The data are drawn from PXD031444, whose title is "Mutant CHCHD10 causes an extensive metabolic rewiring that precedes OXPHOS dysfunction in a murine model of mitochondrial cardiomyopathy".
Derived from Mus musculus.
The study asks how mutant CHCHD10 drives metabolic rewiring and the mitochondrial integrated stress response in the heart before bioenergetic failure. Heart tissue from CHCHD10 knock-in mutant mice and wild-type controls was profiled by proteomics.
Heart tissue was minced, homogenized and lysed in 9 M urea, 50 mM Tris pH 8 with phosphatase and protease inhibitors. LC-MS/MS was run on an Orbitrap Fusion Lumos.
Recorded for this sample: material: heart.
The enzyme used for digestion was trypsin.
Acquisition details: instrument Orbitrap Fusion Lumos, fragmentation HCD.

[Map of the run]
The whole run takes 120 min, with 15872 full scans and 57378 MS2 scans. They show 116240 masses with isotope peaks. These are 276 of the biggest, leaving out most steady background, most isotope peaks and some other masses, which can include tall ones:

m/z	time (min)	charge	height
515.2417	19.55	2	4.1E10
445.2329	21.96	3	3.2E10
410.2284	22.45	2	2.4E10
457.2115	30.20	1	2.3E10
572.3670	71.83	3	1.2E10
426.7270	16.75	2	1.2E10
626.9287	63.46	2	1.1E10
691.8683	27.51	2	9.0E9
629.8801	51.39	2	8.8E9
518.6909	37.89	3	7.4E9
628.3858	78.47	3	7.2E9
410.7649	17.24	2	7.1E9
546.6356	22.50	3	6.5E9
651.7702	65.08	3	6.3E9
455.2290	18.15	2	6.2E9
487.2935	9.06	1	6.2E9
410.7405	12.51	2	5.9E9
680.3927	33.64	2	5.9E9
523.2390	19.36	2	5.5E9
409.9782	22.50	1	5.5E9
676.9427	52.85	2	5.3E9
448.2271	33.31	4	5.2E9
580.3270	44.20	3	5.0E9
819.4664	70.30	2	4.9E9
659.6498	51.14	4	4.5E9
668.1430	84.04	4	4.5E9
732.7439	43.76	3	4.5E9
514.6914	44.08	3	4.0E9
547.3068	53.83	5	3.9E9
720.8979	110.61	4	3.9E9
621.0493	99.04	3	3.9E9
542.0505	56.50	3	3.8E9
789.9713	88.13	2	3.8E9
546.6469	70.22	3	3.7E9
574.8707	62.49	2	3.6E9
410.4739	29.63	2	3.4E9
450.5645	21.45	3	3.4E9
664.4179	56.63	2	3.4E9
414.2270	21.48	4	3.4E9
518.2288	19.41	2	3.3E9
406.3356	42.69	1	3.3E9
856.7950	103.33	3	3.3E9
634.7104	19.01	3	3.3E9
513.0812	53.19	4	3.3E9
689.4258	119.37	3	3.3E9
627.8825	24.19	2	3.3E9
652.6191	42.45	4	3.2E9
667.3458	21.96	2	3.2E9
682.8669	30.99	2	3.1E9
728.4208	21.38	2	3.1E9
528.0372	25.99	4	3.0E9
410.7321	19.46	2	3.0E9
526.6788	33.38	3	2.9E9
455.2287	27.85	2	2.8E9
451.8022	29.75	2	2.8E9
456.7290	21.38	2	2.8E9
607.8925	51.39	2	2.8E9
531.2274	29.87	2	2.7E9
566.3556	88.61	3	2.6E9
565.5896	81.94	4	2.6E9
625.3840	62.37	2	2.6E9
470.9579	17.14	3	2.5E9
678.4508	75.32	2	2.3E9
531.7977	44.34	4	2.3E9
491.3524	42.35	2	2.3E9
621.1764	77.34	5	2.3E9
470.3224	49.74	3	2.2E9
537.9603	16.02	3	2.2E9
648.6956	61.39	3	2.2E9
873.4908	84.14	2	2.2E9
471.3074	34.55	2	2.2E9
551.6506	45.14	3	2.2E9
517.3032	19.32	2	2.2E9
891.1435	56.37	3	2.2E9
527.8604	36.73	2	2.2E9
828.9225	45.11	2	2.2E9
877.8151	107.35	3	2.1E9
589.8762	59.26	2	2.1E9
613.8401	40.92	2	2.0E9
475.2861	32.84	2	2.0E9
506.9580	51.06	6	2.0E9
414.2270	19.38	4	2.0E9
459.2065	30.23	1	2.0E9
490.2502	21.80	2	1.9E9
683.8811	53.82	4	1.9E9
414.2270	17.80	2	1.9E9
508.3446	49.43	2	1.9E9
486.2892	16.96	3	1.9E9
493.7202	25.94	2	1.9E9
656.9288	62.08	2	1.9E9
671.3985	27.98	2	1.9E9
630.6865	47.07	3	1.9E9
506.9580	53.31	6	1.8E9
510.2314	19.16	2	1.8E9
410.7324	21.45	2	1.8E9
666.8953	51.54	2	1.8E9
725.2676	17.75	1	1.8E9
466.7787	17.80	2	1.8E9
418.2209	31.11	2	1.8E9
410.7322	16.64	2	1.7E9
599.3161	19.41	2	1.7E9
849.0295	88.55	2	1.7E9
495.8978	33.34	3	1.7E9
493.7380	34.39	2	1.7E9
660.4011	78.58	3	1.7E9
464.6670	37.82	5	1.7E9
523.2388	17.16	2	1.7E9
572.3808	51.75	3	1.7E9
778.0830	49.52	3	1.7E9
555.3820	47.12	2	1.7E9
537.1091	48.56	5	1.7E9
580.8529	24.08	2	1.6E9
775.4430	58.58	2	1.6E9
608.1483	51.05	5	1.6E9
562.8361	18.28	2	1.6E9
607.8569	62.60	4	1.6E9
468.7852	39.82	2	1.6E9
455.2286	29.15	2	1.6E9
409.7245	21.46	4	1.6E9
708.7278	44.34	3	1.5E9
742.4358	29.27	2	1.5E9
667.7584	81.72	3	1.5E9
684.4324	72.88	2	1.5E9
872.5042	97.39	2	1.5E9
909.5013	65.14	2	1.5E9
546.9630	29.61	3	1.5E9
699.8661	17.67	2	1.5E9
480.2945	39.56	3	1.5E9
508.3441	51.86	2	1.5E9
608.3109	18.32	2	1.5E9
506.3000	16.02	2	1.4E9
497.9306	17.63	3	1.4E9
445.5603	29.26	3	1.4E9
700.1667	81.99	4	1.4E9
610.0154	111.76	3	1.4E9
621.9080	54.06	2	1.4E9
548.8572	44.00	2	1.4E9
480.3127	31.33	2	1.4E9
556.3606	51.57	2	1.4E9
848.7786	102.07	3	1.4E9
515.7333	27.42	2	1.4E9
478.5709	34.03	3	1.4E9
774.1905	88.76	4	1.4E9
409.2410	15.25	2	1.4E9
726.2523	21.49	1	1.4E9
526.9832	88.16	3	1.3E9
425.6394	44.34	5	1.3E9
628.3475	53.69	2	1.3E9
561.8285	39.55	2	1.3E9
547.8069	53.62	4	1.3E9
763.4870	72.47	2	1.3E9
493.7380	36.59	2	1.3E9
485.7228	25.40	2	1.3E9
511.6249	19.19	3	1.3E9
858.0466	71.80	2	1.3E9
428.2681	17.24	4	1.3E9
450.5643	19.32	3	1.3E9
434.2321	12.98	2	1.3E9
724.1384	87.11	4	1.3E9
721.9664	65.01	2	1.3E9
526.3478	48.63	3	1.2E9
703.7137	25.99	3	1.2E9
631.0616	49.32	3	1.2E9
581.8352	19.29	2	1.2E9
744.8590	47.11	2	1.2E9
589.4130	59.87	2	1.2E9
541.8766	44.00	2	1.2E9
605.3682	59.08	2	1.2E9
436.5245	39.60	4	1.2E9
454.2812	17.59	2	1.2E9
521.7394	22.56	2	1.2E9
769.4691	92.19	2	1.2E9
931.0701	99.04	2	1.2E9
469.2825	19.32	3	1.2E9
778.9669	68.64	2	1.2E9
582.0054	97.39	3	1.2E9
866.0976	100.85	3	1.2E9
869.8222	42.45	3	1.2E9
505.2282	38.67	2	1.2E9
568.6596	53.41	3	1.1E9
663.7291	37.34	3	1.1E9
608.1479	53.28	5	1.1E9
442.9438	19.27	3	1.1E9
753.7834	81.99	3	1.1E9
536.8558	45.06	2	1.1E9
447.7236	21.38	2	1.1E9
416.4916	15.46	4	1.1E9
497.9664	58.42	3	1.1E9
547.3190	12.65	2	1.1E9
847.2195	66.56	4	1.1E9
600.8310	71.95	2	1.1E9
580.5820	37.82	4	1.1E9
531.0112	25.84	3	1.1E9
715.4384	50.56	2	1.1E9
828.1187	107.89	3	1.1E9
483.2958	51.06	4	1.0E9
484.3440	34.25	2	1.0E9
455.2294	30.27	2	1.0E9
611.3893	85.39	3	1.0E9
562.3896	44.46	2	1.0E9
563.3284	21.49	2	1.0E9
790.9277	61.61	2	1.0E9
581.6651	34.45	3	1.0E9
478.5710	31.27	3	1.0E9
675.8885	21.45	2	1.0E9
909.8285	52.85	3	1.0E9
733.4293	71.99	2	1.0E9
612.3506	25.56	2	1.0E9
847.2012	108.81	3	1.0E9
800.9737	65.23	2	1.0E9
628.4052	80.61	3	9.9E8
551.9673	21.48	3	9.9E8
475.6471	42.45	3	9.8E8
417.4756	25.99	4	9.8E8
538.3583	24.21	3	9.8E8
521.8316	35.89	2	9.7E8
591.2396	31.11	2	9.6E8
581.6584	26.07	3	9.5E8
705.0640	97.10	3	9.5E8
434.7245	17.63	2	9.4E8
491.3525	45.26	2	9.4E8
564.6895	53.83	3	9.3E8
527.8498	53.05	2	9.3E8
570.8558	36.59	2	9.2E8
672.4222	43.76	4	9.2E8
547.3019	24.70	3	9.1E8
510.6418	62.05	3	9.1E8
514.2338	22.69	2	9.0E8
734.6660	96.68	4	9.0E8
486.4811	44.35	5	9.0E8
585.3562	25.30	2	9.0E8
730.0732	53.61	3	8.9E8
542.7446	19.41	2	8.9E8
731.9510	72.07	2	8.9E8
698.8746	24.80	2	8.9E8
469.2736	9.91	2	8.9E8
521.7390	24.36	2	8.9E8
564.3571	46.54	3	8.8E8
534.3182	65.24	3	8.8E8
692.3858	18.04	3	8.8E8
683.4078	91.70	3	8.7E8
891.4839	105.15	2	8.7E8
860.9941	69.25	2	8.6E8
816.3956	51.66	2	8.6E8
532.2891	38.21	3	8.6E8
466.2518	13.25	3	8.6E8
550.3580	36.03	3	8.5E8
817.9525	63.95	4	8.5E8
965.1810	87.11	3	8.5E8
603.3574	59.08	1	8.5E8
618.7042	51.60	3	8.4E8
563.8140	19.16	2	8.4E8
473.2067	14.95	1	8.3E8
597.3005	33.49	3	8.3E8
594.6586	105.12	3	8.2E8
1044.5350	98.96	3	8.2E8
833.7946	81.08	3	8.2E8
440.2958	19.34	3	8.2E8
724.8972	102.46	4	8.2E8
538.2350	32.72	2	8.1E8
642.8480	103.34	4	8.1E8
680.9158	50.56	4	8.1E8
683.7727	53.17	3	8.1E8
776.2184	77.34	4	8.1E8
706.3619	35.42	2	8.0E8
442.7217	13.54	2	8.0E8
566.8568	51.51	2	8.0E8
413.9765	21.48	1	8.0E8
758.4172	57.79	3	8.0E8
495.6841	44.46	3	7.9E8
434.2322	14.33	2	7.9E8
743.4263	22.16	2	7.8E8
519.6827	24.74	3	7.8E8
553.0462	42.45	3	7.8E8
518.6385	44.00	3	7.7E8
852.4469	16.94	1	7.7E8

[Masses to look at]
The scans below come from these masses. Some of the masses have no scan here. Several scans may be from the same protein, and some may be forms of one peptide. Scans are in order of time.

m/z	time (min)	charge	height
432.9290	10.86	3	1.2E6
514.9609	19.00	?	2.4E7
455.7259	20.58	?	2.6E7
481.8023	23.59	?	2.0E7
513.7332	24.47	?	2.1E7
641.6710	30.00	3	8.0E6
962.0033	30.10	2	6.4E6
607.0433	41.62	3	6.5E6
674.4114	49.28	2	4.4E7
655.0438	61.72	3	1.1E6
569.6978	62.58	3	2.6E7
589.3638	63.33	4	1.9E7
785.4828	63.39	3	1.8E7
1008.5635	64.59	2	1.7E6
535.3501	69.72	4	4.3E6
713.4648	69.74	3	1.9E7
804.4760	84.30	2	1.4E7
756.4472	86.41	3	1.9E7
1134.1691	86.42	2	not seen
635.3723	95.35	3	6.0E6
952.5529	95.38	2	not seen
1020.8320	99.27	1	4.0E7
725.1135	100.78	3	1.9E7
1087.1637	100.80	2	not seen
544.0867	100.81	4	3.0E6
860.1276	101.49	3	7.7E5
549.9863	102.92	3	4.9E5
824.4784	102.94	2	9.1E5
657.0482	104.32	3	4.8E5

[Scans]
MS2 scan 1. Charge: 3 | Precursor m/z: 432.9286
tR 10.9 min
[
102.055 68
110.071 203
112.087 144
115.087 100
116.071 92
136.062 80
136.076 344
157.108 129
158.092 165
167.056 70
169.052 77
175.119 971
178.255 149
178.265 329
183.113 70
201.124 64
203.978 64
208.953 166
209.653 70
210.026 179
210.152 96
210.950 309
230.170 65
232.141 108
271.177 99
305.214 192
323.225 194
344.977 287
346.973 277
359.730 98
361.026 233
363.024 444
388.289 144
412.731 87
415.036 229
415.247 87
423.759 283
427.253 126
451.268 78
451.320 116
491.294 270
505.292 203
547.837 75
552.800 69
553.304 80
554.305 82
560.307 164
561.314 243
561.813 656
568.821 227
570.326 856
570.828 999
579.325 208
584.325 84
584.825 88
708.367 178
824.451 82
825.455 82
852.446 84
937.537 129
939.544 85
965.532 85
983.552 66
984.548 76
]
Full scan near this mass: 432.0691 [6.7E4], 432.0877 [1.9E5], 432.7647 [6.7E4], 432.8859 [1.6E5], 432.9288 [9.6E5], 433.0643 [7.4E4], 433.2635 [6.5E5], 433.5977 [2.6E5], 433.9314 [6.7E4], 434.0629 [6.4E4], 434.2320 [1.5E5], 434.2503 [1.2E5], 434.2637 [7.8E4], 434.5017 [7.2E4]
Ion assignments: 175.12 is y1+ | 451.27 is y3+ | 579.33 is y4+ | 708.37 is y5+ | 359.73 is b3++ | 423.76 is b4++ | 505.29 is b5++ | 157.11 is y1-H2O+ | 158.09 is y1-NH3+ | 271.18 is y2-NH3+ | 561.31 is y4-H2O+ | 415.25 is b4-NH3++ | 427.25 is precursor-NH3+++ | 102.06 is immonium E | 112.09 is immonium R-NH3 | 136.08 is immonium Y | 305.21 is intact tag
Top hit: RK[+304.2071]EQYIR, 0.99
Protein: Nexilin (Nexn, A0A0G2JEX1)

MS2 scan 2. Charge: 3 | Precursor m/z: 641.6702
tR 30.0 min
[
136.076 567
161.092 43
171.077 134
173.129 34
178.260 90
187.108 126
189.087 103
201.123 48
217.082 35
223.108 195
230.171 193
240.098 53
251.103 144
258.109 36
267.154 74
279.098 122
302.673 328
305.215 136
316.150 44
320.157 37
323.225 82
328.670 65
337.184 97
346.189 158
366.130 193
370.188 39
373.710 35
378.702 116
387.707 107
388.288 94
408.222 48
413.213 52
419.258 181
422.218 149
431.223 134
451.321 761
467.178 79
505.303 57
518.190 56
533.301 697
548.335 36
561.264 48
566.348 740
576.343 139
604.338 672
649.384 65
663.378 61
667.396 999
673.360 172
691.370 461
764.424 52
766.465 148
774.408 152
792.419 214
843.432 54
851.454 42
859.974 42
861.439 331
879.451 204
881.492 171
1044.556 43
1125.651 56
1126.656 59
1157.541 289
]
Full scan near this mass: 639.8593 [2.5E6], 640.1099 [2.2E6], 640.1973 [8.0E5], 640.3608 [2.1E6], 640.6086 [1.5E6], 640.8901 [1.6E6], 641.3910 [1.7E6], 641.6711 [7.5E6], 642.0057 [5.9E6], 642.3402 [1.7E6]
Ion assignments: 451.32 is y1+ | 566.35 is y2+ | 667.40 is y3+ | 766.47 is y4+ | 881.49 is y5+ | 1044.56 is y6+ | 419.26 is b1+ | 533.30 is b2+ | 604.34 is b3+ | 691.37 is b4+ | 792.42 is b5+ | 879.45 is b6+ | 1157.54 is b8+ | 548.34 is y2-H2O+ | 649.38 is y3-H2O+ | 673.36 is b4-H2O+ | 774.41 is b5-H2O+ | 861.44 is b6-H2O+ | 505.30 is a2+ | 576.34 is a3+ | 663.38 is a4+ | 764.42 is a5+ | 851.45 is a6+ | 161.09 is internal-ST-CO | 171.08 is internal-ST-H2O | 173.13 is internal-VT-CO | 189.09 is internal-ST | 201.12 is internal-VT | 217.08 is internal-TD | 223.11 is internal-SY-CO | 251.10 is internal-SY | 279.10 is internal-YD | 316.15 is internal-DVT | 366.13 is internal-SYD | 467.18 is internal-TSYD | 136.08 is immonium Y | 305.22 is intact tag
Top hit: [+304.2071]-NNASTSYDVTDK[+304.2071], 0.99
Protein: Large ribosomal subunit protein uL3-like (Rpl3l, E9PWZ3)

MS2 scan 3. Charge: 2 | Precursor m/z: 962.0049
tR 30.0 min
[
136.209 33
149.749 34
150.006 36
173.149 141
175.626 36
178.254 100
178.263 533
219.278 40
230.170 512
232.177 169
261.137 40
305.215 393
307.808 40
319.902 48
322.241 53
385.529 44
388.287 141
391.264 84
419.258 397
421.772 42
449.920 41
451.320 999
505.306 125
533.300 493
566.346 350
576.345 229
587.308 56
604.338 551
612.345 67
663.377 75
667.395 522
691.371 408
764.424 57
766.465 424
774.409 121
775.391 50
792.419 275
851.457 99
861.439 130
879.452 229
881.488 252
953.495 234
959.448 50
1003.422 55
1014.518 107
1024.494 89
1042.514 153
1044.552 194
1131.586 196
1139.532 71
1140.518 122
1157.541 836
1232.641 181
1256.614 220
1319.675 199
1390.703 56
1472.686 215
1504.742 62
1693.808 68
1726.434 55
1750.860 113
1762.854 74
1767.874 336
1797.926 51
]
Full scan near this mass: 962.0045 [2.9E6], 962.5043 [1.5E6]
Same neutral mass as scan 2, in a different charge state and at about the same time. The peaks in common include that scan's b6+, b8+, y1+, y2+, y3+, y4+, y5+ and y6+.
Ion assignments: 451.32 is y1+ | 566.35 is y2+ | 667.40 is y3+ | 766.47 is y4+ | 881.49 is y5+ | 1044.55 is y6+ | 1131.59 is y7+ | 1232.64 is y8+ | 1319.68 is y9+ | 1390.70 is y10+ | 1504.74 is y11+ | 419.26 is b1+ | 533.30 is b2+ | 604.34 is b3+ | 691.37 is b4+ | 792.42 is b5+ | 879.45 is b6+ | 1042.51 is b7+ | 1157.54 is b8+ | 1256.61 is b9+ | 1472.69 is b11+ | 587.31 is b3-NH3+ | 774.41 is b5-H2O+ | 775.39 is b5-NH3+ | 861.44 is b6-H2O+ | 1024.49 is b7-H2O+ | 1139.53 is b8-H2O+ | 1140.52 is b8-NH3+ | 391.26 is a1+ | 505.31 is a2+ | 576.35 is a3+ | 663.38 is a4+ | 764.42 is a5+ | 851.46 is a6+ | 1014.52 is a7+ | 953.50 is precursor-NH3++ | 305.22 is intact tag
Top hit: [+304.2071]-NNASTSYDVTDK[+304.2071], 0.99
Protein: Large ribosomal subunit protein uL3-like (Rpl3l, E9PWZ3)

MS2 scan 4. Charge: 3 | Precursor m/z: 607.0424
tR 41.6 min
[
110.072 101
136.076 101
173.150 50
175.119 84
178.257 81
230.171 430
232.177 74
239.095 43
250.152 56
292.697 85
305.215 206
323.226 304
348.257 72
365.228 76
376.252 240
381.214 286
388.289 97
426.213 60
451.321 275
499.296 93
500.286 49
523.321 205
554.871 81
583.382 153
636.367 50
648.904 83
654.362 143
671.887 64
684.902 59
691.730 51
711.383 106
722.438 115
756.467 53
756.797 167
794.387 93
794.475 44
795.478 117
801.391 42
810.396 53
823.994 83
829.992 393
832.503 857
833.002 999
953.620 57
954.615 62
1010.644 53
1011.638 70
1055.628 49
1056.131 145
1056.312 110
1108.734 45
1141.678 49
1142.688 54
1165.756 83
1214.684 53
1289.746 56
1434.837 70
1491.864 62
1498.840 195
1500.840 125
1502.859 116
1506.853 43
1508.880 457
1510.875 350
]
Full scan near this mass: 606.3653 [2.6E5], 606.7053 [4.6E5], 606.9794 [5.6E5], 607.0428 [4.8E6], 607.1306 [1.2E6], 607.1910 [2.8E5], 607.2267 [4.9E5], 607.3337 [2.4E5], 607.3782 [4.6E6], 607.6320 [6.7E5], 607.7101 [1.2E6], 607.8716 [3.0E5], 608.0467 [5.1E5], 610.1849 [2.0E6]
Ion assignments: 451.32 is y1+ | 1108.73 is y4+ | 554.87 is y4++ | 1165.76 is y5+ | 583.38 is y5++ | 648.90 is y6++ | 722.44 is y7++ | 376.25 is b1+ | 523.32 is b2+ | 654.36 is b3+ | 711.38 is b4+ | 684.90 is b7++ | 348.26 is a1+ | 305.22 is intact tag
Top hit: [+304.2071]-AFMGPQK[+304.2071]K[+304.2071], 0.99
Protein: Large ribosomal subunit protein uL3-like (Rpl3l, E9PWZ3)

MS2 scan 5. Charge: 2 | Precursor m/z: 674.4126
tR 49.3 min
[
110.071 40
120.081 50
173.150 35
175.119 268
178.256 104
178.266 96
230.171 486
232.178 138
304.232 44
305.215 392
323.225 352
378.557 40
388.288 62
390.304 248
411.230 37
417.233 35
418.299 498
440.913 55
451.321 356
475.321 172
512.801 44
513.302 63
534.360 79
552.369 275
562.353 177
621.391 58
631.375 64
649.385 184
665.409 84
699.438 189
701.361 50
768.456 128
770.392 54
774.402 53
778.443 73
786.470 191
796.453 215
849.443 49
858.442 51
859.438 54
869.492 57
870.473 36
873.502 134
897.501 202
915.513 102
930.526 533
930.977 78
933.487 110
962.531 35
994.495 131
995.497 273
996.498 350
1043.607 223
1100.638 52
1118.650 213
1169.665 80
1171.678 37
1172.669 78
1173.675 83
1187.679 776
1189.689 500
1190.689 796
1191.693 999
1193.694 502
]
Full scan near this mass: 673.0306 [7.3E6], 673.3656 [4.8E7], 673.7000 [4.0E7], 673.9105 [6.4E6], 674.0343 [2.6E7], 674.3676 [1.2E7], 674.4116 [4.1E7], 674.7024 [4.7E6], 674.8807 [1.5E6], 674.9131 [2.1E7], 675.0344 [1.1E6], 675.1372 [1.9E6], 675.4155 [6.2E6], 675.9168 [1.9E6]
Ion assignments: 451.32 is y1+ | 552.37 is y2+ | 699.44 is y3+ | 786.47 is y4+ | 873.50 is y5+ | 930.53 is y6+ | 418.30 is b1+ | 475.32 is b2+ | 562.35 is b3+ | 649.39 is b4+ | 796.45 is b5+ | 897.50 is b6+ | 768.46 is y4-H2O+ | 631.38 is b4-H2O+ | 778.44 is b5-H2O+ | 390.30 is a1+ | 534.36 is a3+ | 621.39 is a4+ | 665.41 is precursor-H2O++ | 120.08 is immonium F | 305.22 is intact tag
Top hit: [+304.2071]-LGSSFTK[+304.2071], 0.99
Protein: UTP--glucose-1-phosphate uridylyltransferase (Ugp2, Q91ZJ5)

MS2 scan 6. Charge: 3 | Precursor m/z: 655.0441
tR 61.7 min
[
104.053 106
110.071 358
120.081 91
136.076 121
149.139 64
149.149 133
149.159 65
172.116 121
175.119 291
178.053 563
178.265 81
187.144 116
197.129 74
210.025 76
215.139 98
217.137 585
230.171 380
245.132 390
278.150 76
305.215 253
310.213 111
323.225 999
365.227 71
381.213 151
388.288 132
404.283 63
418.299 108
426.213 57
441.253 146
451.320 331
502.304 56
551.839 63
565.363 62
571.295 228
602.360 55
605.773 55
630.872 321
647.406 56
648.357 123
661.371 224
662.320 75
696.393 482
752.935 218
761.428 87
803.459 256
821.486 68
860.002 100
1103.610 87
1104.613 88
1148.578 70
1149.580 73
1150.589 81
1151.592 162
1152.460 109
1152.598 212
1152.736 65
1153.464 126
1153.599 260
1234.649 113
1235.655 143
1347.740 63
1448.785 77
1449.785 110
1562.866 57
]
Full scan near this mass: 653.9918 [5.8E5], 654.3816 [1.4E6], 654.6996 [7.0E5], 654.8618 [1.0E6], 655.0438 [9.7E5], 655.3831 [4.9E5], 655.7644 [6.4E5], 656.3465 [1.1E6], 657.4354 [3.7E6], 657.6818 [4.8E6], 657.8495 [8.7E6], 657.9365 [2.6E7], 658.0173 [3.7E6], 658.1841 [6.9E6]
Ion assignments: 175.12 is y1+ | 571.30 is y5+ | 502.30 is y6++ | 551.84 is y7++ | 602.36 is y8++ | 630.87 is y9++ | 696.39 is y10++ | 752.94 is y11++ | 803.46 is y12++ | 860.00 is y13++ | 245.13 is b2+ | 441.25 is b4-H2O+ | 217.14 is a2+ | 104.05 is immonium M | 305.22 is intact tag
Top hit: MLITIMGTVK[+304.2071]PNANR, 0.99
Protein: Galectin-3 (Lgals3, P16110)

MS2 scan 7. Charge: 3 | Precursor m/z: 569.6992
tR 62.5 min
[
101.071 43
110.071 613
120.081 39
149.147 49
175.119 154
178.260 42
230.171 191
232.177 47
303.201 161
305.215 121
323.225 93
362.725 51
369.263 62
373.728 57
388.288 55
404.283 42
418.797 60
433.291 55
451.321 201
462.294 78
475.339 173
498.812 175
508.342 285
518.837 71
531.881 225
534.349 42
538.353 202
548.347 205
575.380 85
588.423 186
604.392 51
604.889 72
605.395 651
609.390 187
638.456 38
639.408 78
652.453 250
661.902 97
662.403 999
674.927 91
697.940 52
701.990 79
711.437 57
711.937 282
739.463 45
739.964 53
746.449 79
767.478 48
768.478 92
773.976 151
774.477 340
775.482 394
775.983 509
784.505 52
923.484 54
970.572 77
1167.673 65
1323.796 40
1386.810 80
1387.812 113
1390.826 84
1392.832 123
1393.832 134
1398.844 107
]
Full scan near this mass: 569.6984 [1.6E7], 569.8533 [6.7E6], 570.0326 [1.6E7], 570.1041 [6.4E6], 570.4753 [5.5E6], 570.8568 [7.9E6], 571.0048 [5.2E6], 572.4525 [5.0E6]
Ion assignments: 175.12 is y1+ | 784.51 is y7+ | 970.57 is y9+ | 369.26 is b1++ | 462.29 is b3++ | 518.84 is b4++ | 575.38 is b5++ | 639.41 is b6++ | 674.93 is b7++ | 767.48 is y7-NH3+ | 101.07 is immonium Q | 305.22 is intact tag
Top hit: [+304.2071]-K[+304.2071]GELLQALAR, 0.90
Protein: Tripartite motif-containing protein 54 (Trim54, Q9ERP3)

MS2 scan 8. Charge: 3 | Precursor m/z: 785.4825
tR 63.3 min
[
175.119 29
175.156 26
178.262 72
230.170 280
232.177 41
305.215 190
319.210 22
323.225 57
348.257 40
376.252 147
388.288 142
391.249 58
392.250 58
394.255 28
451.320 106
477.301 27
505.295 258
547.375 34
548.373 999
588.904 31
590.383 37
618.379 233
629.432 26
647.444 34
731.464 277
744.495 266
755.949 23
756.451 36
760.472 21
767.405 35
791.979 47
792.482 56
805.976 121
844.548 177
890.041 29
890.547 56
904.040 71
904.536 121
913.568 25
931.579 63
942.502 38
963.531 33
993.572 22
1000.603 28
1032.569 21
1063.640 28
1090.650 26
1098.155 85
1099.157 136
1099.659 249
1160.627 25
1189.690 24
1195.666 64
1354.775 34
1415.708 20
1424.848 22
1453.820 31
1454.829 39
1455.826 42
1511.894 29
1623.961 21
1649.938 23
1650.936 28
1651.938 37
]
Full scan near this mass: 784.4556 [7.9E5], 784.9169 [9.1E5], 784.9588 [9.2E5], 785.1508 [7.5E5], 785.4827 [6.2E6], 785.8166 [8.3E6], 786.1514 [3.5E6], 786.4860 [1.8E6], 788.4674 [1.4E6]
Ion assignments: 451.32 is y1+ | 548.37 is y2+ | 647.44 is y3+ | 744.50 is y4+ | 588.90 is y5++ | 755.95 is y8++ | 376.25 is b1+ | 505.30 is b2+ | 618.38 is b3+ | 731.46 is b4+ | 844.55 is b5+ | 931.58 is b6+ | 805.98 is b9++ | 904.04 is b11++ | 629.43 is y3-H2O+ | 913.57 is b6-H2O+ | 1000.60 is b7-H2O+ | 1160.63 is b8-H2O+ | 348.26 is a1+ | 477.30 is a2+ | 590.38 is a3+ | 767.41 is internal-SSC[+57.0215]K[+304.2071] | 305.22 is intact tag | 756.45 is y8++ 13C | 904.54 is b11++ 13C
Top hit: [+304.2071]-AEILLSSC[+57.0215]K[+304.2071]PVPK[+304.2071], 0.99
Protein: Nexilin (Nexn, A0A0G2JEX1)

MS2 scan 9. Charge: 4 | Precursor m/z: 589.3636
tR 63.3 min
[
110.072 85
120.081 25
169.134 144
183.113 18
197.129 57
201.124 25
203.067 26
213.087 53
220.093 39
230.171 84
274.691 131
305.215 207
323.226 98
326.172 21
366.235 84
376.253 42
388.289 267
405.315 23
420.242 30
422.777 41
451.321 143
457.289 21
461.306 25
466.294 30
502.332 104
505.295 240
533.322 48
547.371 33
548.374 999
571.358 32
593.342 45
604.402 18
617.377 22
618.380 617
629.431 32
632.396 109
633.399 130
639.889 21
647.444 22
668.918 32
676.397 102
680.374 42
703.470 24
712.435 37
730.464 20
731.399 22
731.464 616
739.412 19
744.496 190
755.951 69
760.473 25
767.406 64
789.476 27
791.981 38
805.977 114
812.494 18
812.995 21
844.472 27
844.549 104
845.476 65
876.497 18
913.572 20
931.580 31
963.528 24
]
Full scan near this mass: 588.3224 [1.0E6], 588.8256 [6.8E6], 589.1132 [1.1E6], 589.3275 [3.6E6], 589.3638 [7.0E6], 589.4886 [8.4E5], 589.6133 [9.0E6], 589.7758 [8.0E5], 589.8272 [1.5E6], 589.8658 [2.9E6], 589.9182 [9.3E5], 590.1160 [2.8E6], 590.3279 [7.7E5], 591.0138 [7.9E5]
Same neutral mass as scan 8, at another charge and at about the same time. Shared peaks include that scan's b5+, b6+, b9++, y1+, y2+, y3+, y4+ and y8++.
Ion assignments: 451.32 is y1+ | 548.37 is y2+ | 274.69 is y2++ | 647.44 is y3+ | 744.50 is y4+ | 668.92 is y6++ | 712.44 is y7++ | 755.95 is y8++ | 812.49 is y9++ | 376.25 is b1+ | 505.30 is b2+ | 618.38 is b3+ | 731.46 is b4+ | 844.55 is b5+ | 931.58 is b6+ | 805.98 is b9++ | 629.43 is y3-H2O+ | 913.57 is b6-H2O+ | 703.47 is a4+ | 169.13 is internal-PV-CO | 183.11 is internal-LS-H2O | 197.13 is internal-PV | 201.12 is internal-LS | 593.34 is internal-C[+57.0215]K[+304.2071] | 680.37 is internal-SC[+57.0215]K[+304.2071] | 767.41 is internal-SSC[+57.0215]K[+304.2071] | 305.22 is intact tag | 813.00 is y9++ 13C
Top hit: [+304.2071]-AEILLSSC[+57.0215]K[+304.2071]PVPK[+304.2071], 0.99
Protein: Nexilin (Nexn, A0A0G2JEX1)

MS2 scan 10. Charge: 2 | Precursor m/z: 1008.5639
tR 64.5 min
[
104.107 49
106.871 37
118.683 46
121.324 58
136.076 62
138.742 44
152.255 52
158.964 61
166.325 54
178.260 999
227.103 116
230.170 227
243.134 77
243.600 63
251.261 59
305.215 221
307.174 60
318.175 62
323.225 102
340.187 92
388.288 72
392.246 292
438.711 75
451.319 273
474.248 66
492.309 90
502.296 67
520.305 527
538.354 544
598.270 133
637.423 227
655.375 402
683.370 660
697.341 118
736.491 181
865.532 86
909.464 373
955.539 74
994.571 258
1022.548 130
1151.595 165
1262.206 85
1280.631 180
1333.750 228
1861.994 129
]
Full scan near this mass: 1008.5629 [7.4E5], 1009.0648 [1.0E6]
Ion assignments: 451.32 is y1+ | 538.35 is y2+ | 637.42 is y3+ | 736.49 is y4+ | 865.53 is y5+ | 994.57 is y6+ | 1333.75 is y9+ | 392.25 is b1+ | 520.31 is b2+ | 683.37 is b3+ | 909.46 is b5+ | 1022.55 is b6+ | 1151.60 is b7+ | 1280.63 is b8+ | 502.30 is b2-H2O+ | 492.31 is a2+ | 655.38 is a3+ | 227.10 is internal-PE | 243.13 is internal-EI | 340.19 is internal-PEI | 598.27 is internal-PEIEE | 697.34 is internal-PEIEEV | 136.08 is immonium Y | 305.22 is intact tag
Top hit: [+304.2071]-SQYPEIEEVVSK[+304.2071], 0.99
Protein: NADH dehydrogenase [ubiquinone] 1 alpha subcomplex assembly factor 4 (Ndufaf4, Q9D1H6)

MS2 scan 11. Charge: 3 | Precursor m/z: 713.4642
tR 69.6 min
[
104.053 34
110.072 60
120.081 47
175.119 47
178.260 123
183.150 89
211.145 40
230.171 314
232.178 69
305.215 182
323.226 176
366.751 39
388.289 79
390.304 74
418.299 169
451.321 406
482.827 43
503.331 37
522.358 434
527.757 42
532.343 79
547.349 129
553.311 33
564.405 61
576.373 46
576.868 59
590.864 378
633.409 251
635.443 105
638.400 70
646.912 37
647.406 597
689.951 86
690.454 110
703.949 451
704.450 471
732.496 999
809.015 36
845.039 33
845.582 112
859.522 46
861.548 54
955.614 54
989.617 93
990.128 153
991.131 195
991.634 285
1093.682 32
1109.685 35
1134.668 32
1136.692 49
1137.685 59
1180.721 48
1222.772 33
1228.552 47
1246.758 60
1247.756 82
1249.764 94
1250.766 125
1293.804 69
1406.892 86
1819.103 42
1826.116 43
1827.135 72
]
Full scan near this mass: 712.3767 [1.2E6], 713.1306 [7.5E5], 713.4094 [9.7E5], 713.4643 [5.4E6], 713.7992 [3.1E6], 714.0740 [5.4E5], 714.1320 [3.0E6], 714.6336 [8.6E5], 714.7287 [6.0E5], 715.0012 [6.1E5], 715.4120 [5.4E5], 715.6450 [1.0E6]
Ion assignments: 451.32 is y1+ | 522.36 is y2+ | 635.44 is y3+ | 732.50 is y4+ | 366.75 is y4++ | 845.58 is y5+ | 418.30 is b1+ | 532.34 is b2+ | 482.83 is b3++ | 1093.68 is b4+ | 547.35 is b4++ | 1180.72 is b5+ | 590.86 is b5++ | 1293.80 is b6+ | 647.41 is b6++ | 1406.89 is b7+ | 703.95 is b7++ | 809.02 is b9++ | 638.40 is b6-H2O++ | 390.30 is a1+ | 183.15 is internal-LP-CO | 211.15 is internal-LP | 305.22 is intact tag | 704.45 is b7++ 13C
Top hit: [+304.2071]-INK[+304.2071]ESLLPIAK[+304.2071], 0.99
Protein: UTP--glucose-1-phosphate uridylyltransferase (Ugp2, Q91ZJ5)

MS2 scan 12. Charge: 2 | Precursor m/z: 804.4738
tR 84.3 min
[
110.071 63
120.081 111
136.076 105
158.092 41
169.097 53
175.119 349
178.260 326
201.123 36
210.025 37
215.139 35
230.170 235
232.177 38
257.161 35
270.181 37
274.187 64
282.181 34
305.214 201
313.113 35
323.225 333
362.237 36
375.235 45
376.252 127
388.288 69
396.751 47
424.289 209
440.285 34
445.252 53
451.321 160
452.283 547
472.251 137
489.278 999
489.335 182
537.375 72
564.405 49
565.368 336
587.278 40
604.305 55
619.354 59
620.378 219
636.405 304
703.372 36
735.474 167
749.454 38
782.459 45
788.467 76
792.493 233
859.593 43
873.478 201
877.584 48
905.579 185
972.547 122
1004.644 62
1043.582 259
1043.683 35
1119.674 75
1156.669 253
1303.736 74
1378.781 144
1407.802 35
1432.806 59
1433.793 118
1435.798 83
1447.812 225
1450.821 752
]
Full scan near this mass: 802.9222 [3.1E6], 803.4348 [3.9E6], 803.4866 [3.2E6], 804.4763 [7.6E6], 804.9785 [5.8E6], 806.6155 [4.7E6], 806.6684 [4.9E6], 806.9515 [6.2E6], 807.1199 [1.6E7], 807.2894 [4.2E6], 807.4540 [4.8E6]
Ion assignments: 175.12 is y1+ | 274.19 is y2+ | 375.24 is y3+ | 489.28 is y4+ | 604.31 is y5+ | 703.37 is y6+ | 873.48 is y8+ | 972.55 is y9+ | 1043.58 is y10+ | 1156.67 is y11+ | 452.28 is b1+ | 565.37 is b2+ | 636.41 is b3+ | 735.47 is b4+ | 792.49 is b5+ | 905.58 is b6+ | 1004.64 is b7+ | 1119.67 is b8+ | 158.09 is y1-NH3+ | 257.16 is y2-NH3+ | 472.25 is y4-NH3+ | 587.28 is y5-NH3+ | 424.29 is a1+ | 537.38 is a2+ | 877.58 is a6+ | 201.12 is internal-TV | 270.18 is internal-VGL | 120.08 is immonium F | 305.21 is intact tag
Top hit: [+304.2071]-FLAVGLVDNTVR, 0.99
Protein: Splicing factor 3B subunit 3 (Sf3b3, Q921M3)

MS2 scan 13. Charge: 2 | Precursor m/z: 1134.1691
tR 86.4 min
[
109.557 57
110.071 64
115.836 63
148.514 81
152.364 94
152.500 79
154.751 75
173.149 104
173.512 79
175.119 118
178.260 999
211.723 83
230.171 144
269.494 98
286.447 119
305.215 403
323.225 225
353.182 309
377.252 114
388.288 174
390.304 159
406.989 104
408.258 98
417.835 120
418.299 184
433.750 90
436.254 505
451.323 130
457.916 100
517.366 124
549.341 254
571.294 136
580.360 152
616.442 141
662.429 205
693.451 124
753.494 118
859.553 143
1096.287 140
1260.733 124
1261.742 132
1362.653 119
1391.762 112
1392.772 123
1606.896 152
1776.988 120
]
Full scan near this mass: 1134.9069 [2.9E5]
Compared with scan 6, this peptide measures about 304.21 Da heavier. Recurring here: that scan's y1+ and y5+. Shifted by that mass: that scan's b2+ to 549.34.
Ion assignments: 175.12 is y1+ | 571.29 is y5+ | 1260.73 is y9+ | 1391.76 is y10+ | 436.25 is b1+ | 549.34 is b2+ | 662.43 is b3+ | 408.26 is a1+ | 305.22 is intact tag | 1261.74 is y9+ 13C | 1392.77 is y10+ 13C
Top hit: [+304.2071]-MLITIMGTVK[+304.2071]PNANR, 0.99
Protein: Galectin-3 (Lgals3, P16110)

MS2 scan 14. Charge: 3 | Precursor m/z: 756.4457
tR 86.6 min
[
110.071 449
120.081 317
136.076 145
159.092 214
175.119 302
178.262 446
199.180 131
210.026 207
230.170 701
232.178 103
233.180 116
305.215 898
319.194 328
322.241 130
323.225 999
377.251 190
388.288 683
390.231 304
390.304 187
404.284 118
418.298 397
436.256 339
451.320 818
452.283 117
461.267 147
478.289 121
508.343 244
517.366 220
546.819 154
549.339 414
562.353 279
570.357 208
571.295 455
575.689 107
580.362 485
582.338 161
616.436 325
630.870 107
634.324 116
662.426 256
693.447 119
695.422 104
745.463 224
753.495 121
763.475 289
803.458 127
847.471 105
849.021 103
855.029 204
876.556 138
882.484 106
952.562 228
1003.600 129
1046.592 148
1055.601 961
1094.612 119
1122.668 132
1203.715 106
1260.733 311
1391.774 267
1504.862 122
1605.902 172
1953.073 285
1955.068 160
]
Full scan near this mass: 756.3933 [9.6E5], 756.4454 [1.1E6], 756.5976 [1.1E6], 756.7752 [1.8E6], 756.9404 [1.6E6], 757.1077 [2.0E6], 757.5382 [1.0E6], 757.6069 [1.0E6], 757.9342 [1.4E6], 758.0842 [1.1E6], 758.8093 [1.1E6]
The same neutral mass as scan 13, at another charge and at about the same time. The peaks in common include scan 13's b1+, b2+, b3+, y1+, y5+, y9+ and y10+.
Ion assignments: 175.12 is y1+ | 571.30 is y5+ | 1003.60 is y6+ | 1203.72 is y8+ | 1260.73 is y9+ | 630.87 is y9++ | 1391.77 is y10+ | 1504.86 is y11+ | 1605.90 is y12+ | 803.46 is y12++ | 436.26 is b1+ | 549.34 is b2+ | 662.43 is b3+ | 763.48 is b4+ | 876.56 is b5+ | 849.02 is b10++ | 745.46 is b4-H2O+ | 305.22 is intact tag
Top hit: [+304.2071]-MLITIMGTVK[+304.2071]PNANR, 0.99
Protein: Galectin-3 (Lgals3, P16110)

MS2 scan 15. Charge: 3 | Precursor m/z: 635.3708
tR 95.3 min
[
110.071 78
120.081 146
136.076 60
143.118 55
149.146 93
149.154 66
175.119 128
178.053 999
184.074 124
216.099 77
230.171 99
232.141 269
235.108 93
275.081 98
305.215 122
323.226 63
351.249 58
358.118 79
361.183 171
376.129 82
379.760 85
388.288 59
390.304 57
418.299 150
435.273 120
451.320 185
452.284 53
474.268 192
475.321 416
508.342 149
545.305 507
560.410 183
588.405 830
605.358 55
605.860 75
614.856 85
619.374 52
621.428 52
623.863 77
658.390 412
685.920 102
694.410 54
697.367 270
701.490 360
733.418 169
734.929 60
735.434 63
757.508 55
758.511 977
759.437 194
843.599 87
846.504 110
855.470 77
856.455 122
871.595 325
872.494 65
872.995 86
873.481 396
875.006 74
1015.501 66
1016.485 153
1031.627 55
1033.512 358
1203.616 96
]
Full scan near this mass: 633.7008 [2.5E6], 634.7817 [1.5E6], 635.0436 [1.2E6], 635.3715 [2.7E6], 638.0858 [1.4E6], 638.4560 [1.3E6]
Ion assignments: 175.12 is y1+ | 232.14 is y2+ | 361.18 is y3+ | 474.27 is y4+ | 545.31 is y5+ | 658.39 is y6+ | 759.44 is y7+ | 873.48 is y8+ | 1033.51 is y9+ | 1203.62 is y11+ | 418.30 is b1+ | 475.32 is b2+ | 588.41 is b3+ | 701.49 is b4+ | 758.51 is b5+ | 871.60 is b6+ | 1031.63 is b7+ | 855.47 is y8-H2O+ | 856.46 is y8-NH3+ | 1015.50 is y9-H2O+ | 1016.49 is y9-NH3+ | 390.30 is a1+ | 560.41 is a3+ | 843.60 is a6+ | 216.10 is internal-NT | 275.08 is internal-C[+57.0215]N | 358.12 is internal-C[+57.0215]NT-H2O | 376.13 is internal-C[+57.0215]NT | 305.22 is intact tag
Top hit: [+304.2071]-LGILGLC[+57.0215]NTLAIEGR, 0.99
Protein: Peroxisomal multifunctional enzyme type 2 (Hsd17b4, P51660)

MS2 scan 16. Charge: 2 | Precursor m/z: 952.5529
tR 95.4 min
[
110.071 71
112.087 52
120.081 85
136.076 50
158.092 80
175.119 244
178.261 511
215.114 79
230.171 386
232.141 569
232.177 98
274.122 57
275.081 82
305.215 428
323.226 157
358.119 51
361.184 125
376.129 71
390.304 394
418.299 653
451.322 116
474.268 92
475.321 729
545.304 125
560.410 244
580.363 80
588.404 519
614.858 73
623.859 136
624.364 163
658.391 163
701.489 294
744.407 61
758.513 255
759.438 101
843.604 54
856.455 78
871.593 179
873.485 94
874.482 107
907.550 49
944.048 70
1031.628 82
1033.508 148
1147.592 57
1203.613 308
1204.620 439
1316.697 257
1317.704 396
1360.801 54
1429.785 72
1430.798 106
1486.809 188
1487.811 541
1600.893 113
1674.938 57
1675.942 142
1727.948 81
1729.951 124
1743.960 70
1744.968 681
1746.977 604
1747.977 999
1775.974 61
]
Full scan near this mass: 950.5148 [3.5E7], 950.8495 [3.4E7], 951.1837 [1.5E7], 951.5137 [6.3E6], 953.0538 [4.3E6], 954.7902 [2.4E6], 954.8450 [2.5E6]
The same neutral mass as scan 15, at another charge and at about the same time. Shared peaks include scan 15's y3+, y4+, y5+, y6+, y7+, y8+, y9+ and y11+.
Ion assignments: 175.12 is y1+ | 232.14 is y2+ | 361.18 is y3+ | 474.27 is y4+ | 545.30 is y5+ | 658.39 is y6+ | 759.44 is y7+ | 873.49 is y8+ | 1033.51 is y9+ | 1203.61 is y11+ | 1316.70 is y12+ | 1429.79 is y13+ | 1486.81 is y14+ | 418.30 is b1+ | 475.32 is b2+ | 588.40 is b3+ | 701.49 is b4+ | 758.51 is b5+ | 871.59 is b6+ | 1031.63 is b7+ | 158.09 is y1-NH3+ | 215.11 is y2-NH3+ | 856.46 is y8-NH3+ | 390.30 is a1+ | 560.41 is a3+ | 843.60 is a6+ | 944.05 is precursor-NH3++ | 274.12 is internal-LC[+57.0215] | 275.08 is internal-C[+57.0215]N | 358.12 is internal-C[+57.0215]NT-H2O | 376.13 is internal-C[+57.0215]NT | 112.09 is immonium R-NH3 | 305.22 is intact tag | 1204.62 is y11+ 13C | 1317.70 is y12+ 13C | 1430.80 is y13+ 13C
Top hit: [+304.2071]-LGILGLC[+57.0215]NTLAIEGR, 0.99
Protein: Peroxisomal multifunctional enzyme type 2 (Hsd17b4, P51660)

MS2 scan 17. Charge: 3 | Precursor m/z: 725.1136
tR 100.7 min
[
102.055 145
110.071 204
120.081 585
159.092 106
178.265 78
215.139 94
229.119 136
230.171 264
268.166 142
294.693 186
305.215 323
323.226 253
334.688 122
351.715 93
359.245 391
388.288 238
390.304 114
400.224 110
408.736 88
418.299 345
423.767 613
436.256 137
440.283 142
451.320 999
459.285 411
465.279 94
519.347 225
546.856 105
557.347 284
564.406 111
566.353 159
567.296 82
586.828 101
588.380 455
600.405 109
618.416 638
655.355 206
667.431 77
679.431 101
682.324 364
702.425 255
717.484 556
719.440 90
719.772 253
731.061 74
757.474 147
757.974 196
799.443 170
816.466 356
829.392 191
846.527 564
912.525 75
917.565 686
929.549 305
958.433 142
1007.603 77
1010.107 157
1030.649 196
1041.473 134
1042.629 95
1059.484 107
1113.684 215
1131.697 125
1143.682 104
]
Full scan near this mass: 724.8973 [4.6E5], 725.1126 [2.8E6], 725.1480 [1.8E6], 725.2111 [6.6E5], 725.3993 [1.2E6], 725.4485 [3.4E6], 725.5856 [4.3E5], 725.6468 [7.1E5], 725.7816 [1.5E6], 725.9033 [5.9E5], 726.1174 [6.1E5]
Ion assignments: 451.32 is y1+ | 588.38 is y2+ | 294.69 is y2++ | 702.43 is y3+ | 351.72 is y3++ | 816.47 is y4+ | 408.74 is y4++ | 929.55 is y5+ | 465.28 is y5++ | 1042.63 is y6+ | 1143.68 is y7+ | 418.30 is b1+ | 519.35 is b2+ | 618.42 is b3+ | 717.48 is b4+ | 846.53 is b5+ | 917.57 is b6+ | 1030.65 is b7+ | 1131.70 is b8+ | 799.44 is y4-NH3+ | 400.22 is y4-NH3++ | 912.53 is y5-NH3+ | 600.41 is b3-H2O+ | 1113.68 is b8-H2O+ | 390.30 is a1+ | 719.44 is precursor-NH3+++ | 215.14 is internal-LT | 229.12 is internal-VE | 102.06 is immonium E | 110.07 is immonium H | 305.22 is intact tag
Top hit: [+304.2071]-ITVVEALTLLNNHK[+304.2071], 0.99
Protein: NADH dehydrogenase [ubiquinone] 1 alpha subcomplex assembly factor 4 (Ndufaf4, Q9D1H6)

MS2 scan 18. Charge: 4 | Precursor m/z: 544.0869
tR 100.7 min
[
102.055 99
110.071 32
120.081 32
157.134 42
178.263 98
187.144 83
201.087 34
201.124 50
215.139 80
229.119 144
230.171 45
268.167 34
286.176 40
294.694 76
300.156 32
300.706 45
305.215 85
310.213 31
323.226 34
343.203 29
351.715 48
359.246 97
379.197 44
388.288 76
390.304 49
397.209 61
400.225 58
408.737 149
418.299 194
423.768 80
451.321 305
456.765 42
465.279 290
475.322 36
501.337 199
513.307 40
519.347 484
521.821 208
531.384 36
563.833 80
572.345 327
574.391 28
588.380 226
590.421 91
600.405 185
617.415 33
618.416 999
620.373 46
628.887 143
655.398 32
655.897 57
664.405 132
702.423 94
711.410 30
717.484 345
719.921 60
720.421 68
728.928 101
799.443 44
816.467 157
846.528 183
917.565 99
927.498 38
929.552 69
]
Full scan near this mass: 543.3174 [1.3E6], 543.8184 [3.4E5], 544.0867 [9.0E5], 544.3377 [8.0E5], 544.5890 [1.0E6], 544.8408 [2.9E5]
Same neutral mass as scan 17, at another charge and at about the same time. The peaks in common include scan 17's y2+, y2++, y3+, y3++, y4+, y4++, y5+ and y5++.
Ion assignments: 451.32 is y1+ | 588.38 is y2+ | 294.69 is y2++ | 702.42 is y3+ | 351.72 is y3++ | 816.47 is y4+ | 408.74 is y4++ | 929.55 is y5+ | 465.28 is y5++ | 521.82 is y6++ | 572.35 is y7++ | 628.89 is y8++ | 664.41 is y9++ | 728.93 is y10++ | 418.30 is b1+ | 519.35 is b2+ | 618.42 is b3+ | 717.48 is b4+ | 846.53 is b5+ | 917.57 is b6+ | 343.20 is y3-NH3++ | 799.44 is y4-NH3+ | 400.23 is y4-NH3++ | 456.77 is y5-NH3++ | 513.31 is y6-NH3++ | 563.83 is y7-NH3++ | 620.37 is y8-NH3++ | 655.40 is y9-H2O++ | 655.90 is y9-NH3++ | 719.92 is y10-H2O++ | 720.42 is y10-NH3++ | 501.34 is b2-H2O+ | 600.41 is b3-H2O+ | 390.30 is a1+ | 590.42 is a3+ | 187.14 is internal-LT-CO | 201.09 is internal-EA | 201.12 is internal-TV | 215.14 is internal-LT | 229.12 is internal-VE | 268.17 is internal-ALT-H2O | 286.18 is internal-ALT | 300.16 is internal-VEA | 102.06 is immonium E | 110.07 is immonium H | 305.22 is intact tag
Top hit: [+304.2071]-ITVVEALTLLNNHK[+304.2071], 0.99
Protein: NADH dehydrogenase [ubiquinone] 1 alpha subcomplex assembly factor 4 (Ndufaf4, Q9D1H6)

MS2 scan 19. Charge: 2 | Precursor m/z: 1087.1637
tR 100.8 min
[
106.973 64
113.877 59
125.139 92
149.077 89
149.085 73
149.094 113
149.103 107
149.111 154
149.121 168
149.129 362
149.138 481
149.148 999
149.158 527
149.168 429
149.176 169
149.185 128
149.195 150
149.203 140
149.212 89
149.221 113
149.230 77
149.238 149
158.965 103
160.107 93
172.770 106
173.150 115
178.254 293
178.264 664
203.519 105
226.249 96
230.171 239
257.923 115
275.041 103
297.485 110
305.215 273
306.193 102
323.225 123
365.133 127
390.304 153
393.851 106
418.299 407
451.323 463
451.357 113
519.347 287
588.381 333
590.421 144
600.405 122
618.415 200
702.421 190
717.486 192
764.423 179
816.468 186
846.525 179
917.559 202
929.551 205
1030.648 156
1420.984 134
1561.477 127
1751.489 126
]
Same neutral mass as scan 18, at another charge and at about the same time. Recurring here: scan 18's b4+, b5+, b6+, y1+, y2+, y3+, y4+ and y5+.
Ion assignments: 451.32 is y1+ | 588.38 is y2+ | 702.42 is y3+ | 816.47 is y4+ | 929.55 is y5+ | 418.30 is b1+ | 519.35 is b2+ | 618.42 is b3+ | 717.49 is b4+ | 846.53 is b5+ | 917.56 is b6+ | 1030.65 is b7+ | 600.41 is b3-H2O+ | 390.30 is a1+ | 590.42 is a3+ | 305.22 is intact tag
Top hit: [+304.2071]-ITVVEALTLLNNHK[+304.2071], 0.99
Protein: NADH dehydrogenase [ubiquinone] 1 alpha subcomplex assembly factor 4 (Ndufaf4, Q9D1H6)

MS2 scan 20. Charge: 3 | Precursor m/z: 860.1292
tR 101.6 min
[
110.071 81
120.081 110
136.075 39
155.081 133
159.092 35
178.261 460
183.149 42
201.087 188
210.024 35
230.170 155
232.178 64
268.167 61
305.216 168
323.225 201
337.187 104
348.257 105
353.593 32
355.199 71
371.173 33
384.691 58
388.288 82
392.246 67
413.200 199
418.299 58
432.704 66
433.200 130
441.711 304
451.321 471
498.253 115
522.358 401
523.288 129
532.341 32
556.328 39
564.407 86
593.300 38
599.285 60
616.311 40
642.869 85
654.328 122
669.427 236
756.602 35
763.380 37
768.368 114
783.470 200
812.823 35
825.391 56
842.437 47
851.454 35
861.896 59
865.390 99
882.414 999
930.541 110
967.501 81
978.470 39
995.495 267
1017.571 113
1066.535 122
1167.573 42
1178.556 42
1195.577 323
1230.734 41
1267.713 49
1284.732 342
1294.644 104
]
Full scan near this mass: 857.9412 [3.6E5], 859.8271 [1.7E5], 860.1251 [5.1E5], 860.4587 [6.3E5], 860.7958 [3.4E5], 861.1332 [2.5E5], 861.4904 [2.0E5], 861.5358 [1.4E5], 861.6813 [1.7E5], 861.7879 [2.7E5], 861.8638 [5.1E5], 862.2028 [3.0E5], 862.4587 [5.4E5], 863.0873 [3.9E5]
Ion assignments: 451.32 is y1+ | 522.36 is y2+ | 669.43 is y3+ | 783.47 is y4+ | 930.54 is y5+ | 1017.57 is y6+ | 1284.73 is y9+ | 642.87 is y9++ | 392.25 is b1+ | 523.29 is b2+ | 654.33 is b3+ | 768.37 is b4+ | 825.39 is b5+ | 882.41 is b6+ | 995.50 is b7+ | 1066.54 is b8+ | 1195.58 is b9+ | 1294.64 is b10+ | 1267.71 is y9-NH3+ | 865.39 is b6-NH3+ | 978.47 is b7-NH3+ | 1178.56 is b9-NH3+ | 967.50 is a7+ | 155.08 is internal-PG | 201.09 is internal-AE | 268.17 is internal-PGL | 355.20 is internal-PGLS | 616.31 is internal-PGLSFN | 120.08 is immonium F | 305.22 is intact tag
Top hit: [+304.2071]-SMMNGGLAEVPGLSFNFAK[+304.2071], 0.99
Protein: Peroxisomal multifunctional enzyme type 2 (Hsd17b4, P51660)

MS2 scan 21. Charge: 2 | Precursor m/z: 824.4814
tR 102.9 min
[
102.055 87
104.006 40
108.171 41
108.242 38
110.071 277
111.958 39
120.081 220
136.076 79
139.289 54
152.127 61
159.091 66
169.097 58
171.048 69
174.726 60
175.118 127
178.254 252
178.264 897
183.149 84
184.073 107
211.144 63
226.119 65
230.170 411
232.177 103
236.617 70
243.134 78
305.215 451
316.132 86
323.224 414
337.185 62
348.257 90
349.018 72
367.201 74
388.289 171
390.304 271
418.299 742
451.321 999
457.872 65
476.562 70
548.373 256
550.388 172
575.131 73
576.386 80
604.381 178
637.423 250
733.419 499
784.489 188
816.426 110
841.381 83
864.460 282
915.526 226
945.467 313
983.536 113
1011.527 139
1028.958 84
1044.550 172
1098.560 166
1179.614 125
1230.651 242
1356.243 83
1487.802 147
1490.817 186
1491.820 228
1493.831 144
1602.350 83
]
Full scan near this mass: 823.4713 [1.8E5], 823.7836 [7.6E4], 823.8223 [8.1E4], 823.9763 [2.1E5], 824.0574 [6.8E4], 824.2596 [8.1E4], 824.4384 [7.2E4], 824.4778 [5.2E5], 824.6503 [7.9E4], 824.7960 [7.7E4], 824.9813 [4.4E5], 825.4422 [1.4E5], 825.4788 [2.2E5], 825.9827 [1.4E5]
Ion assignments: 451.32 is y1+ | 550.39 is y2+ | 637.42 is y3+ | 784.49 is y4+ | 915.53 is y5+ | 1230.65 is y7+ | 418.30 is b1+ | 604.38 is b2+ | 733.42 is b3+ | 864.46 is b4+ | 1011.53 is b5+ | 1098.56 is b6+ | 1179.61 is b7-H2O+ | 390.30 is a1+ | 576.39 is a2+ | 983.54 is a5+ | 316.13 is internal-WE | 102.06 is immonium E | 120.08 is immonium F | 159.09 is immonium W | 305.22 is intact tag
Top hit: [+304.2071]-LWEMFSVK[+304.2071], 0.90
Protein: Potassium channel tetramerisation domain containing 12b (Kctd12b, Q8C7J6)

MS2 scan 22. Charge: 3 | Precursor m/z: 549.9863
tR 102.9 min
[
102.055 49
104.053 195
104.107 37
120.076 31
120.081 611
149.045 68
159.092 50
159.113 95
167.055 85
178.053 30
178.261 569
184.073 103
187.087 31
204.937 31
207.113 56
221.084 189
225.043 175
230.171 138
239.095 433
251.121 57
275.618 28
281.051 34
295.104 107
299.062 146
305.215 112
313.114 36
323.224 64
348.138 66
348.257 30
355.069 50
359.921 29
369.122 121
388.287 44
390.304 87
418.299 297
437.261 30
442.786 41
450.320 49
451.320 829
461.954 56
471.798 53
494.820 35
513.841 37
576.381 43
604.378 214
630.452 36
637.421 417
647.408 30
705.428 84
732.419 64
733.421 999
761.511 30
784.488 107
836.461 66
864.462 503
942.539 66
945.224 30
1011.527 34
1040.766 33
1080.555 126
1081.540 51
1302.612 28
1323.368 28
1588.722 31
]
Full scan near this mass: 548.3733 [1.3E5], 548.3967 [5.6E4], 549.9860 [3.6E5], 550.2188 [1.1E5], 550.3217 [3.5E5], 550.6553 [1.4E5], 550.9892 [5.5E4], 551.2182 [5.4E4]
Same neutral mass as scan 21, at another charge and at about the same time. Recurring here: that scan's b1+, b2+, b3+, b4+, b5+, y1+, y3+ and y4+.
Ion assignments: 451.32 is y1+ | 637.42 is y3+ | 784.49 is y4+ | 418.30 is b1+ | 604.38 is b2+ | 733.42 is b3+ | 864.46 is b4+ | 1011.53 is b5+ | 1080.56 is b6-H2O+ | 390.30 is a1+ | 576.38 is a2+ | 705.43 is a3+ | 836.46 is a4+ | 102.06 is immonium E | 104.05 is immonium M | 120.08 is immonium F | 159.09 is immonium W | 305.22 is intact tag
Top hit: [+304.2071]-LWEMFSVK[+304.2071], 0.98
Protein: Potassium channel tetramerisation domain containing 12b (Kctd12b, Q8C7J6)

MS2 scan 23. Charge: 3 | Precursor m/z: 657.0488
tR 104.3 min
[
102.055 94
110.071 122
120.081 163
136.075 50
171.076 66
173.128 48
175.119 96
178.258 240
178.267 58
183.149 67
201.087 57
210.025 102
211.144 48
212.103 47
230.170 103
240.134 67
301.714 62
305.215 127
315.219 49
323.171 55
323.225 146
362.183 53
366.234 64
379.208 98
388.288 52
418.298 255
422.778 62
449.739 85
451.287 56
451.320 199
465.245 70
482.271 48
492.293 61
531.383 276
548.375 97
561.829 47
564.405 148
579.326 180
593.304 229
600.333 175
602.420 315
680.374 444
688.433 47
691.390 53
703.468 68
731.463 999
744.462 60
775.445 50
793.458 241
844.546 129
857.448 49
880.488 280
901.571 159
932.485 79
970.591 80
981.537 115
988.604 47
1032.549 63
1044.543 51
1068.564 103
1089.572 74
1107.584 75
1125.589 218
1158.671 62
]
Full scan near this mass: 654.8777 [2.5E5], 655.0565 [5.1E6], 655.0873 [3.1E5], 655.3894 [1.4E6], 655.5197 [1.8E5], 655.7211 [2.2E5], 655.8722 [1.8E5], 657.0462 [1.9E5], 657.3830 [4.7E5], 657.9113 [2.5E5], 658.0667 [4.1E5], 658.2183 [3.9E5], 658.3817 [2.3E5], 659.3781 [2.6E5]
Ion assignments: 175.12 is y1+ | 379.21 is y3+ | 492.29 is y4+ | 579.33 is y5+ | 680.37 is y6+ | 793.46 is y7+ | 880.49 is y8+ | 981.54 is y9+ | 1068.56 is y10+ | 1125.59 is y11+ | 418.30 is b1+ | 531.38 is b2+ | 602.42 is b3+ | 731.46 is b4+ | 844.55 is b5+ | 901.57 is b6+ | 988.60 is b7+ | 362.18 is y3-NH3+ | 775.45 is y7-H2O+ | 482.27 is y9-H2O++ | 1107.58 is y11-H2O+ | 970.59 is b7-H2O+ | 1158.67 is b9-H2O+ | 703.47 is a4+ | 201.09 is internal-AE | 102.06 is immonium E | 120.08 is immonium F | 305.22 is intact tag
Top hit: [+304.2071]-LIAELGSTSITSLGFR, 0.99
Protein: Protein FAM3C (Fam3c, Q91VU0)

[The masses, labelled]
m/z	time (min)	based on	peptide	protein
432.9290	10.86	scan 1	RK[+304.2071]EQYIR	Nexn
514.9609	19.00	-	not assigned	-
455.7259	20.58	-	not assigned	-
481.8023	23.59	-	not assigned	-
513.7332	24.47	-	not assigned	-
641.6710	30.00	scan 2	[+304.2071]-NNASTSYDVTDK[+304.2071]	Rpl3l
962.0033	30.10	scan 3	[+304.2071]-NNASTSYDVTDK[+304.2071]	Rpl3l
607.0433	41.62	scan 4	[+304.2071]-AFMGPQK[+304.2071]K[+304.2071]	Rpl3l
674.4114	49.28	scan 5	[+304.2071]-LGSSFTK[+304.2071]	Ugp2
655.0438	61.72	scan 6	MLITIMGTVK[+304.2071]PNANR	Lgals3
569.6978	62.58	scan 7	[+304.2071]-K[+304.2071]GELLQALAR	Trim54
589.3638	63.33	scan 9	[+304.2071]-AEILLSSC[+57.0215]K[+304.2071]PVPK[+304.2071]	Nexn
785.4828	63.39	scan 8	[+304.2071]-AEILLSSC[+57.0215]K[+304.2071]PVPK[+304.2071]	Nexn
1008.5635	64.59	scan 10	[+304.2071]-SQYPEIEEVVSK[+304.2071]	Ndufaf4
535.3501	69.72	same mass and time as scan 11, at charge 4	[+304.2071]-INK[+304.2071]ESLLPIAK[+304.2071]	Ugp2
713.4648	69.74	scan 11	[+304.2071]-INK[+304.2071]ESLLPIAK[+304.2071]	Ugp2
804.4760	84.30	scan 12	[+304.2071]-FLAVGLVDNTVR	Sf3b3
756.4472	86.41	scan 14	[+304.2071]-MLITIMGTVK[+304.2071]PNANR	Lgals3
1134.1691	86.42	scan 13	[+304.2071]-MLITIMGTVK[+304.2071]PNANR	Lgals3
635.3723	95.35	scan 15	[+304.2071]-LGILGLC[+57.0215]NTLAIEGR	Hsd17b4
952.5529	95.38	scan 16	[+304.2071]-LGILGLC[+57.0215]NTLAIEGR	Hsd17b4
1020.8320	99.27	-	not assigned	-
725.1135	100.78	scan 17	[+304.2071]-ITVVEALTLLNNHK[+304.2071]	Ndufaf4
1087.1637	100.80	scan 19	[+304.2071]-ITVVEALTLLNNHK[+304.2071]	Ndufaf4
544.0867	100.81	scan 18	[+304.2071]-ITVVEALTLLNNHK[+304.2071]	Ndufaf4
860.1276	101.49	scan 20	[+304.2071]-SMMNGGLAEVPGLSFNFAK[+304.2071]	Hsd17b4
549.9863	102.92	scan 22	[+304.2071]-LWEMFSVK[+304.2071]	Kctd12b
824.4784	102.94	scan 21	[+304.2071]-LWEMFSVK[+304.2071]	Kctd12b
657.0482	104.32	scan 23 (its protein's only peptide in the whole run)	[+304.2071]-LIAELGSTSITSLGFR	Fam3c (rests on one peptide)

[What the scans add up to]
- Scans 1, 8 and 9: 2 peptides of Nexilin (Nexn, A0A0G2JEX1). These scans cover residues 8-20 and 57-63 of its 671 residues.
- Scans 2, 3 and 4: 2 peptides of Large ribosomal subunit protein uL3-like (Rpl3l, E9PWZ3). These scans cover residues 301-312 and 387-394 of its 407 residues.
- Scans 5 and 11: 2 peptides of UTP--glucose-1-phosphate uridylyltransferase (Ugp2, Q91ZJ5). These scans cover residues 196-206 and 432-438 of its 508 residues.
- Scans 10, 17, 18 and 19: 2 peptides of NADH dehydrogenase [ubiquinone] 1 alpha subcomplex assembly factor 4 (Ndufaf4, Q9D1H6). These scans cover residues 45-56 and 112-125 of its 173 residues.
- Scans 15, 16 and 20: 2 peptides of Peroxisomal multifunctional enzyme type 2 (Hsd17b4, P51660). These scans cover residues 169-183 and 384-402 of its 735 residues.